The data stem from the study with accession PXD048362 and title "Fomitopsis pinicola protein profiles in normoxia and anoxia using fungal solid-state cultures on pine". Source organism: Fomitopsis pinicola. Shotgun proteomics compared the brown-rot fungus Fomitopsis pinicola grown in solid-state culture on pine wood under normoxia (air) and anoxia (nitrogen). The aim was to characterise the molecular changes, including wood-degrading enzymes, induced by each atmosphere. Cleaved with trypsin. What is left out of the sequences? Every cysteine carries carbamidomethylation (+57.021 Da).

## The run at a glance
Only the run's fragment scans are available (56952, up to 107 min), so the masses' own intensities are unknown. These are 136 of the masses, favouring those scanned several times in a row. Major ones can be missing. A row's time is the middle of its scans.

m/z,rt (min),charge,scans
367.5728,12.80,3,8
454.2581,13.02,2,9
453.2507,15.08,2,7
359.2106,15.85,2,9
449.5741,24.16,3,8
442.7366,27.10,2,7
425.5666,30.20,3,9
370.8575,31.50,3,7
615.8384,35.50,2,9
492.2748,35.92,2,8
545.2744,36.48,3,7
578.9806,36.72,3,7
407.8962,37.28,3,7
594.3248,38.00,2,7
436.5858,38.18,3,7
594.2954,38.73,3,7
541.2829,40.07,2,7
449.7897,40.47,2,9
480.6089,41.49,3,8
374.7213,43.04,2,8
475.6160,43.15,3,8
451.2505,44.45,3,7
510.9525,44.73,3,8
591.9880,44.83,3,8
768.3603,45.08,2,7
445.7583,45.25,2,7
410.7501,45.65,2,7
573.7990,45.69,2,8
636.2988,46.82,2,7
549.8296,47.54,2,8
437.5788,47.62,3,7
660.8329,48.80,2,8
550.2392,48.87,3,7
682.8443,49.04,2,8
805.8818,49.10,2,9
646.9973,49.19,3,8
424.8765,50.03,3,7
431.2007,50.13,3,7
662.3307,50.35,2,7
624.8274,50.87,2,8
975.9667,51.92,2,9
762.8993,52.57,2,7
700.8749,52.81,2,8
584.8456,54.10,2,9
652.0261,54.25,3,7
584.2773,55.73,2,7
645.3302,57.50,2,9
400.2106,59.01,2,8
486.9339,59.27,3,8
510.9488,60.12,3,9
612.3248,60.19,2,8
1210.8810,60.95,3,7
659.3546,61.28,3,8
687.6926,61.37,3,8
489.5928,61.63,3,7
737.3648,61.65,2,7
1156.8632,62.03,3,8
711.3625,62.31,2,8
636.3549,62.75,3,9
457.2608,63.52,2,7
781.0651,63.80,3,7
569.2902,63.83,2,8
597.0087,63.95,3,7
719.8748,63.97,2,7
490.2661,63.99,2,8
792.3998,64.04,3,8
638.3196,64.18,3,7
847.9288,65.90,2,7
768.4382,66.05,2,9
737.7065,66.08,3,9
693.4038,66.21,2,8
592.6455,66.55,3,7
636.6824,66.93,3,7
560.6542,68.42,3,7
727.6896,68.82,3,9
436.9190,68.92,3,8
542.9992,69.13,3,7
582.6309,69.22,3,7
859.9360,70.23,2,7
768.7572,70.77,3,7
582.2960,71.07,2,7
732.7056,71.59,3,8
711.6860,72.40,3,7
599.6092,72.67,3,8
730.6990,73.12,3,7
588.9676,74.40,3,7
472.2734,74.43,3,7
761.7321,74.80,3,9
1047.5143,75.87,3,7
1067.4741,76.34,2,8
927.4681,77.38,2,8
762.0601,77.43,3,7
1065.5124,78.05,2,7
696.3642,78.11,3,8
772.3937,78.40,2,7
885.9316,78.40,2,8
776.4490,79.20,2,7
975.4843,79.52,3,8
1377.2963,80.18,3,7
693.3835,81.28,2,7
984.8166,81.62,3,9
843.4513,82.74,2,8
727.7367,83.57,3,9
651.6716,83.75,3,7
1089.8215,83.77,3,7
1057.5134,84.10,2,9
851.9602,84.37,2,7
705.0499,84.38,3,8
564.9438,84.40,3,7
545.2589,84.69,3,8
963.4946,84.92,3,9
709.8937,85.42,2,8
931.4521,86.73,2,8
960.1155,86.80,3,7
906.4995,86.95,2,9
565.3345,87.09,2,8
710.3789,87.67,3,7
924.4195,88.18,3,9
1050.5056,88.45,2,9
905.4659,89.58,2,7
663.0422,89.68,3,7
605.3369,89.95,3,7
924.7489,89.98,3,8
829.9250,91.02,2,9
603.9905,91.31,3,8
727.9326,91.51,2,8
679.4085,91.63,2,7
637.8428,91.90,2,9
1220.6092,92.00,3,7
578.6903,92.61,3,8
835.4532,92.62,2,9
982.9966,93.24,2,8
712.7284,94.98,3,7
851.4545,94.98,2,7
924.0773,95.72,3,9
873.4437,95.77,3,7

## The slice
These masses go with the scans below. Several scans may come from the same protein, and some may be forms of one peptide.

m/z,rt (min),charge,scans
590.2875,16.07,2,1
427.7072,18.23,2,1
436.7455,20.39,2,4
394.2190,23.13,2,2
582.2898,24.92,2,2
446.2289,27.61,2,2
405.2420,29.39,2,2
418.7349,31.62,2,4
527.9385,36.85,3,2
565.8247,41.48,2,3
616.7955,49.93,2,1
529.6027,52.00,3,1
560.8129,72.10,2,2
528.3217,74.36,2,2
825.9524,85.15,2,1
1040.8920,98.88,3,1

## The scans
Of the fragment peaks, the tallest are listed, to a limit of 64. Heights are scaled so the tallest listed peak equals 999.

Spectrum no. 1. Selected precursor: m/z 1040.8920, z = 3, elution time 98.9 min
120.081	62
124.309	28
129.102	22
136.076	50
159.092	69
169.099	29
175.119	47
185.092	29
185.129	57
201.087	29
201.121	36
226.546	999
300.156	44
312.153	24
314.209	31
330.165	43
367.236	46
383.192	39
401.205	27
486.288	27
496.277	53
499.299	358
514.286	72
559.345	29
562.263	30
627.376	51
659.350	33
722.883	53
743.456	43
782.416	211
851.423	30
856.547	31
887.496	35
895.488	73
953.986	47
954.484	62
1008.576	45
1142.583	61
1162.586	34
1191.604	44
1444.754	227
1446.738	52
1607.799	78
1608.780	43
Peak labels:
- y1, 175.12
- y4, 499.30
- y7, 782.42
- y9, 1008.58
- y13, 1444.75
- y13++, 722.88
- y14, 1607.80
- y17++, 953.99
- b2, 185.13
- b4, 401.21
- b5, 514.29
- b6, 627.38
- b4-H2O, 383.19
- b5-H2O, 496.28
- internal PA, 169.10
- internal AE, 201.09
- internal SL, 201.12
- internal ADL, 300.16
- internal DPV, 312.15
- internal SLI, 314.21
- internal ESL, 330.17
- Imm-F, 120.08
- Imm-Y, 136.08
- y17++ 13C, 954.48
Interpretation: LAESLILVEFVADLYPDSHLLPADPVQR
Estimated confidence: 0.90

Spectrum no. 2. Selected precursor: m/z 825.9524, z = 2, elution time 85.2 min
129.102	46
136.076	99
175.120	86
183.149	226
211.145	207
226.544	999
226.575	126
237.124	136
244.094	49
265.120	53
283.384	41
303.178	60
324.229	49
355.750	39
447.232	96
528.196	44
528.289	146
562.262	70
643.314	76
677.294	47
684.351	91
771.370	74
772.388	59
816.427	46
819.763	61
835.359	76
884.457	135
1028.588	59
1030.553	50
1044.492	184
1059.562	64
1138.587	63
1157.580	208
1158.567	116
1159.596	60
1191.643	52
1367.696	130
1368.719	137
Peak labels:
- y1, 175.12
- y3, 303.18
- y6, 528.29
- y7, 643.31
- y8, 771.37
- y9, 884.46
- y10, 1044.49
- y11, 1157.58
- y13, 1367.70
- y13++, 684.35
- internal IPI, 324.23
Interpretation: LGIPILCLQDGPAGAR
Estimated confidence: 0.99

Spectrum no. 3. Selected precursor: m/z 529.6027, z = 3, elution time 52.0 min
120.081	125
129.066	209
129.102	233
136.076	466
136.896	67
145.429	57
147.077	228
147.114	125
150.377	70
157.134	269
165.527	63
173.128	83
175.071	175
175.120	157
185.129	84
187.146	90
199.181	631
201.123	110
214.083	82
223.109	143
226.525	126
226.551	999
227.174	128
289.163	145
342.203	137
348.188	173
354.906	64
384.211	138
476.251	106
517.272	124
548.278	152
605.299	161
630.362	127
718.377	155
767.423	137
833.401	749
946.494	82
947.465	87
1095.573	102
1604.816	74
Peak labels:
- y1, 175.12
- y3, 289.16
- y5, 517.27
- y6, 630.36
- y7, 767.42
- y7++, 384.21
- y11, 1095.57
- y11++, 548.28
- b2, 129.07
- internal IID, 342.20
- Imm-Y, 136.08
Interpretation: AGSYIDGGVHIIDGGR
Estimated confidence: 0.90

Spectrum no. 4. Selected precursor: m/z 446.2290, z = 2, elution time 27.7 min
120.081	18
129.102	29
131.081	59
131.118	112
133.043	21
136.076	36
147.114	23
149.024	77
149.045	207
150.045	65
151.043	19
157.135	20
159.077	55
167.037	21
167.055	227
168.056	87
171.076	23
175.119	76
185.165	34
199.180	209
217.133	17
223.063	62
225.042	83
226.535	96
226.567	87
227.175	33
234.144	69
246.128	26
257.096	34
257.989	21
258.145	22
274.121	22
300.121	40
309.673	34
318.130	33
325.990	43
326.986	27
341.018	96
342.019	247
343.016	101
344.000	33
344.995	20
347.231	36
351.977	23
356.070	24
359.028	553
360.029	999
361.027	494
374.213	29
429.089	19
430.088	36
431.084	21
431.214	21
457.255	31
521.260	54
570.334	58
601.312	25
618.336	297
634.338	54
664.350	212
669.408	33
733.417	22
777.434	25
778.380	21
Peak labels:
- y1, 175.12
- y3, 374.21
- y5, 618.34
- y5++, 309.67
- y6, 778.38
- b2, 274.12
- y5-NH3, 601.31
- a2, 246.13
- Imm-F, 120.08
- Imm-C(cam), 133.04
Interpretation: ICPFAQR
Estimated confidence: 0.75

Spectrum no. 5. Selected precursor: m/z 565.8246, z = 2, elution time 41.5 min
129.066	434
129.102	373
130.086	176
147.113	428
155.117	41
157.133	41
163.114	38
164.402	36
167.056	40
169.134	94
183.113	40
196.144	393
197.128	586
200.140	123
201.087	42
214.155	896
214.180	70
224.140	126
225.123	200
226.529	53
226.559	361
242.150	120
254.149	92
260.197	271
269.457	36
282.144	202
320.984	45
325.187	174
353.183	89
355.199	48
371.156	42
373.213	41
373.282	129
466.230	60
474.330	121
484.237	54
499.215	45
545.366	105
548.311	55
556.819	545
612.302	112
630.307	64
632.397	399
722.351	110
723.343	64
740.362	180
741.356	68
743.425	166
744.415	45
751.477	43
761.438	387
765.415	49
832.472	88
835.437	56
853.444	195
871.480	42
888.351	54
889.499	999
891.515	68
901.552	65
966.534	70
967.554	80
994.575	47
Peak labels:
- y1, 147.11
- y2, 260.20
- y3, 373.28
- y4, 474.33
- y5, 545.37
- y6, 632.40
- y7, 761.44
- y8, 832.47
- y9, 889.50
- b2, 242.15
- y1-H2O, 129.10
- y1-NH3, 130.09
- y7-H2O, 743.43
- y7-NH3, 744.42
- y9-H2O, 871.48
- b2-H2O, 224.14
- b2-NH3, 225.12
- b3-NH3, 282.14
- b4-NH3, 353.18
- b8-H2O, 740.36
- b9-H2O, 853.44
- b10-H2O, 966.53
- a2, 214.16
- p-H2O++, 556.82
- internal GA, 129.07
- internal AE, 201.09
Interpretation: QIGAESATLLK
Estimated confidence: 0.99

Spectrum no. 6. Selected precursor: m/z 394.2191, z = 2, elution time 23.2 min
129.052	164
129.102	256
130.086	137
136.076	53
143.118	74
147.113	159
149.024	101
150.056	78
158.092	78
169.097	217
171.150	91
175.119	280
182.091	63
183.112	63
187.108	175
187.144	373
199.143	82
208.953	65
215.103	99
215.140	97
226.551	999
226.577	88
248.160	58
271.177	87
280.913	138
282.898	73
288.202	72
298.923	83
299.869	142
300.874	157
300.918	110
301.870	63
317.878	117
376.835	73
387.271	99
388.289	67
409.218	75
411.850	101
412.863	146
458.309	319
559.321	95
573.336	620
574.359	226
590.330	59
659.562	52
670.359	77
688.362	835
Peak labels:
- y1, 175.12
- y2, 288.20
- y3, 387.27
- y4, 458.31
- y5, 573.34
- y6, 688.36
- b2, 215.10
- y1-NH3, 158.09
- y2-NH3, 271.18
- a2, 187.11
Interpretation: VDDAVLR
Estimated confidence: 0.65
Close rivals: VDDAVIR (0.30)
These differ only by I and L, which have the same mass.

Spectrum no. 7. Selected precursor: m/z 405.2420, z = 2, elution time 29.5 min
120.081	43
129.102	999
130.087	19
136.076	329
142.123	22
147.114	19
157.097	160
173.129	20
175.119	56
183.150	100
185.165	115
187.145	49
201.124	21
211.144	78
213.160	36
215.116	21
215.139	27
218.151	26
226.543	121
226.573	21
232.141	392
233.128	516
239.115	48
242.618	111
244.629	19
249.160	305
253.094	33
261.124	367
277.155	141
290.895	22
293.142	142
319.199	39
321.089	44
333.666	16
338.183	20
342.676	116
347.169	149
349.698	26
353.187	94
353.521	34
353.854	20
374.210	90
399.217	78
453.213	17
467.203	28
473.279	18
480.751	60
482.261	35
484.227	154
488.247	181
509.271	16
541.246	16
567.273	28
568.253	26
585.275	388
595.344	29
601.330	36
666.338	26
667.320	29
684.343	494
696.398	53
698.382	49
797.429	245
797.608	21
Peak labels:
- y1, 147.11
- y2, 218.15
- y3, 319.20
- y4, 482.26
- y5, 595.34
- y6, 696.40
- b2, 215.14
- y1-H2O, 129.10
- y1-NH3, 130.09
- y2-NH3, 201.12
- b4-H2O, 473.28
- a2, 187.15
- Imm-Y, 136.08
Interpretation: ITLYTAK
Estimated confidence: 0.90
Likely also present: GVPYIVTHDGR, 3+, precursor 405.22. Ions: b2 157.10, y1 175.12, y2 232.14, y3 347.17, y4 484.23, y5 585.28, y6 684.34, y7 797.43

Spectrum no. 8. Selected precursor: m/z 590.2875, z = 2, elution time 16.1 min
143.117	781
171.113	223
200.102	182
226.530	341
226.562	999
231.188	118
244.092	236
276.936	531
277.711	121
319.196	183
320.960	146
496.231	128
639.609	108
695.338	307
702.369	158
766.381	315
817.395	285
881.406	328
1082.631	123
Peak labels:
- y3, 319.20
- y7, 695.34
- y8, 766.38
- y9, 881.41
- b2, 171.11
- y10-H2O++, 496.23
- a2, 143.12
- internal QD, 244.09
Interpretation: GLQDAGTM(ox)ATAK
Estimated confidence: 0.90

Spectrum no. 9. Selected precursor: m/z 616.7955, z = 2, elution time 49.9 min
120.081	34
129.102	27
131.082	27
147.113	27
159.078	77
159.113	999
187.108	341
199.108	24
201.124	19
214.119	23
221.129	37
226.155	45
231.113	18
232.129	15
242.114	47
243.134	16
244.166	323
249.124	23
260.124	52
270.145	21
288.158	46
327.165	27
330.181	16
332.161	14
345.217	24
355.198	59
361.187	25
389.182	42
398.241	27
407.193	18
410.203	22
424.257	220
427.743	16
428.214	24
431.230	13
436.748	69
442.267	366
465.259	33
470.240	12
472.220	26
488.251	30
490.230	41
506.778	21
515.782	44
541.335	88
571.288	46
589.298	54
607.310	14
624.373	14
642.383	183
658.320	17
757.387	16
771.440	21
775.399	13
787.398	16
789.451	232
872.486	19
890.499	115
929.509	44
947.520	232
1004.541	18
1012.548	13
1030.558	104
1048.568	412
Peak labels: none made
Interpretation: none found

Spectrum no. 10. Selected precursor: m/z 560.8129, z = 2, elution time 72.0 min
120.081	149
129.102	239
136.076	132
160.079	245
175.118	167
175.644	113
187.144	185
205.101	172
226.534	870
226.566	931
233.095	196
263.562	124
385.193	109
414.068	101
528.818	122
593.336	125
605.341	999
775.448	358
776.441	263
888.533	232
Peak labels:
- y1, 175.12
- y5, 605.34
- y7, 775.45
- y8, 888.53
- b2, 233.10
- b4-H2O, 385.19
- a2, 205.10
- Imm-Y, 136.08
Interpretation: MTIGIPLYGR
Estimated confidence: 0.90

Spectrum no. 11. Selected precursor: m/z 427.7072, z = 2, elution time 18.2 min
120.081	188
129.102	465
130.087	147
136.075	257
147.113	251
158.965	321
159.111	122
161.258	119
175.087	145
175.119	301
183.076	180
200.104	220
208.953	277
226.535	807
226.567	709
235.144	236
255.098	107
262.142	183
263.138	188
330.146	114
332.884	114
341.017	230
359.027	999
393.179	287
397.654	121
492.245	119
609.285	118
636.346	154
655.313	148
Peak labels:
- y1, 147.11
- y2, 262.14
- y3, 393.18
- y4, 492.25
- y5, 655.31
- b2, 200.10
- y1-H2O, 129.10
- y1-NH3, 130.09
- b2-NH3, 183.08
- Imm-Y, 136.08
Interpretation: AQYVMDK
Estimated confidence: 0.99

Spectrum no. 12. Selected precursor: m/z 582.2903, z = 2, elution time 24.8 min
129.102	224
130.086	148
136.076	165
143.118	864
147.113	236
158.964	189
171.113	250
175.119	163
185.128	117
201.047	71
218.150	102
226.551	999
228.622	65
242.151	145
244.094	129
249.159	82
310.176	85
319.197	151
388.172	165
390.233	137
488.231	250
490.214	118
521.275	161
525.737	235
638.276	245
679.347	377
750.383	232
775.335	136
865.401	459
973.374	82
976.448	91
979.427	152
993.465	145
Relative to scan 8, this peptide measures about 15.99 Da lighter. Shared peaks include that scan's b2 and y3. Shifted by that mass: that scan's y7 to 679.35, y8 to 750.38, y9 to 865.40.
Peak labels:
- y1, 147.11
- y2, 218.15
- y3, 319.20
- y4, 390.23
- y5, 521.28
- y7, 679.35
- y8, 750.38
- y9, 865.40
- y10, 993.47
- b2, 171.11
- y1-H2O, 129.10
- y1-NH3, 130.09
- y10-NH3, 976.45
- y10-H2O++, 488.23
- a2, 143.12
- internal LQ, 242.15
- internal QD, 244.09
Interpretation: GLQDAGTMATAK
Estimated confidence: 0.99

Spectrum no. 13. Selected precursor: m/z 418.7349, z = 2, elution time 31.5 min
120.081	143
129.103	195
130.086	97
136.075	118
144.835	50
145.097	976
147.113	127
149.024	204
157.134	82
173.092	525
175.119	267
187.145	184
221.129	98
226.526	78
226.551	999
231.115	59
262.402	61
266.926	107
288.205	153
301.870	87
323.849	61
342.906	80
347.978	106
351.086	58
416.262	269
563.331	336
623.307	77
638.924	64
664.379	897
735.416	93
Peak labels:
- y1, 175.12
- y2, 288.21
- y3, 416.26
- y4, 563.33
- y5, 664.38
- y6, 735.42
- b2, 173.09
- a2, 145.10
- Imm-F, 120.08
Interpretation: TATFQLR
Estimated confidence: 0.99

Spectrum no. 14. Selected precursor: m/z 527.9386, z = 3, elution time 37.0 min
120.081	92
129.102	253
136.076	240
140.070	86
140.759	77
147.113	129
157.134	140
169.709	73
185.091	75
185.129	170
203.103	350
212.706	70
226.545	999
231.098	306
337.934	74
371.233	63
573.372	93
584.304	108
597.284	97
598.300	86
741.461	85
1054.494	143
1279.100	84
Peak labels:
- y1, 147.11
- y5, 597.28
- y9, 1054.49
- y10++, 584.30
- b2, 231.10
- y1-H2O, 129.10
- a2, 203.10
- Imm-Y, 136.08
Interpretation: TEIALEEAKADYTK
Estimated confidence: 0.90

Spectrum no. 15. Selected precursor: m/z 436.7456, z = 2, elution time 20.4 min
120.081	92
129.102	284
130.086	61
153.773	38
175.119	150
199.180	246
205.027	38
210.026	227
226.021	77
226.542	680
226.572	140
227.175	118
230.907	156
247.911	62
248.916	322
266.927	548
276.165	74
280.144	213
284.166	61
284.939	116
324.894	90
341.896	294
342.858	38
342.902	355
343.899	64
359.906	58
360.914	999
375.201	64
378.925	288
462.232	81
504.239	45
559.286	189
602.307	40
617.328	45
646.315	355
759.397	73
Peak labels:
- y1, 175.12
- y2, 276.17
- y4, 462.23
- y5, 559.29
- y5++, 280.14
- y6, 646.32
- y7, 759.40
- b2, 227.18
- a2, 199.18
Interpretation: LLSPGETR
Estimated confidence: 0.80
Close rivals: LLSPASER (0.15)
Different peptides fit this precursor.

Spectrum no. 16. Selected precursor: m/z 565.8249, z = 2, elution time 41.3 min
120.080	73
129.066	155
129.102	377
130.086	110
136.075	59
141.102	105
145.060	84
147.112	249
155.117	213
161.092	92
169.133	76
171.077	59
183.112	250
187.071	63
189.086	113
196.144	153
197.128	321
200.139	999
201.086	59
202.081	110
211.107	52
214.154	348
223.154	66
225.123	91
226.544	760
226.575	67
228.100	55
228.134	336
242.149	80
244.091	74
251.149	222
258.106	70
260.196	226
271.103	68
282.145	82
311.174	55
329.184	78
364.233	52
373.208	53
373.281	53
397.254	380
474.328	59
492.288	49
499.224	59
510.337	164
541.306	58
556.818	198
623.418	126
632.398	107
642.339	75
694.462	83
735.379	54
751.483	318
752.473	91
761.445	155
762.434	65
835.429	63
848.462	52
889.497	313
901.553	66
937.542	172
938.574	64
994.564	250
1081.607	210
Same precursor as scan 5 and at about the same time. Recurring here: that scan's b2, y1, y2, y3, y4, y6, y7 and y9.
Peak labels:
- y1, 147.11
- y2, 260.20
- y3, 373.28
- y4, 474.33
- y6, 632.40
- y7, 761.45
- y9, 889.50
- b2, 242.15
- y1-H2O, 129.10
- y1-NH3, 130.09
- b2-NH3, 225.12
- b3-NH3, 282.15
- a2, 214.15
- p-H2O++, 556.82
- internal GAE, 258.11
- internal SATL, 373.21
Interpretation: QIGAESATLLK
Estimated confidence: 0.99
Likely also present: NLTSGGSSGGEGALIHLK, 3+, precursor 566.63. Ions: b2 228.13, b3 329.18, y3 397.25, y4 510.34, y5 623.42, y6 694.46, y7 751.48, y9 937.54, y10 994.56

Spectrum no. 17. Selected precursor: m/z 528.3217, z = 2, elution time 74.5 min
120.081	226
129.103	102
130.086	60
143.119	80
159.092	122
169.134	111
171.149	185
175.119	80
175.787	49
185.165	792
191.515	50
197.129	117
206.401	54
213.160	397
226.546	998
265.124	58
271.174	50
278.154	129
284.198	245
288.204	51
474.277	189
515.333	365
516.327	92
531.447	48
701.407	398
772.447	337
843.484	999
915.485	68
Peak labels:
- y1, 175.12
- y2, 288.20
- y5, 515.33
- y6, 701.41
- y7, 772.45
- y8, 843.48
- b2, 213.16
- b3, 284.20
- y2-NH3, 271.17
- a2, 185.17
- Imm-W, 159.09
Interpretation: LVAAWGGLLR
Estimated confidence: 0.99

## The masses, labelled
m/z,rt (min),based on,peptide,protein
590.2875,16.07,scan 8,GLQDAGTM(ox)ATAK,Probable beta-glucosidase G (S8F7W2)
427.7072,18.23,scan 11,AQYVMDK,GH18 domain-containing protein (S8FD57)
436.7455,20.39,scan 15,LLSPGETR (uncertain),"Probable beta-glucosidase G (S8F7W2), if the peptide is right"
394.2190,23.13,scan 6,VDDAVLR (I or L uncertain),Probable beta-glucosidase G (S8F7W2)
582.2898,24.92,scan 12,GLQDAGTMATAK,Probable beta-glucosidase G (S8F7W2)
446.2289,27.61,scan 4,ICPFAQR (uncertain),"Glutathione S-transferase C-terminal-like protein (S8ENV8), if the peptide is right"
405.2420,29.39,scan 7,ITLYTAK,Glutathione S-transferase C-terminal-like protein (S8ENV8)
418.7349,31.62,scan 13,TATFQLR,Probable beta-glucosidase G (S8F7W2)
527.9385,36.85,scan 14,TEIALEEAKADYTK,Glutathione S-transferase C-terminal-like protein (S8ENV8)
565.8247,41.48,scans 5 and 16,QIGAESATLLK,Probable beta-glucosidase G (S8F7W2)
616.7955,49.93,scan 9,unknown,-
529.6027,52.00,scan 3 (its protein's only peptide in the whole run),AGSYIDGGVHIIDGGR,NAD-binding protein (S8DS99) (rests on one peptide)
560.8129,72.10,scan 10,MTIGIPLYGR,GH18 domain-containing protein (S8FD57)
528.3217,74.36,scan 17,LVAAWGGLLR,Glutathione S-transferase C-terminal-like protein (S8ENV8)
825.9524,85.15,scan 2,LGIPILCLQDGPAGAR,Probable beta-glucosidase G (S8F7W2)
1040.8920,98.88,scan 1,LAESLILVEFVADLYPDSHLLPADPVQR,Glutathione S-transferase C-terminal-like protein (S8ENV8)

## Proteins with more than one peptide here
- Scans 1, 7, 14 and 17: 4 peptides of Glutathione S-transferase C-terminal-like protein (FOMPIDRAFT_160129, S8ENV8, Fomitopsis schrenkii). These scans cover residues 5-11, 19-32, 76-103 and 117-126 of its 237 residues. Scan 4 may belong here too.
- Scans 2, 5, 6, 8, 12, 13 and 16: 5 peptides of Probable beta-glucosidase G (FOMPIDRAFT_281621, S8F7W2, Fomitopsis schrenkii). These scans cover residues 111-126, 207-218, 356-362, 410-420 and 755-761 of its 807 residues. Scan 15 may belong here too.
- Scans 10 and 11: 2 peptides of GH18 domain-containing protein (FOMPIDRAFT_40309, S8FD57, Fomitopsis schrenkii). These scans cover residues 294-303 and 372-378 of its 509 residues.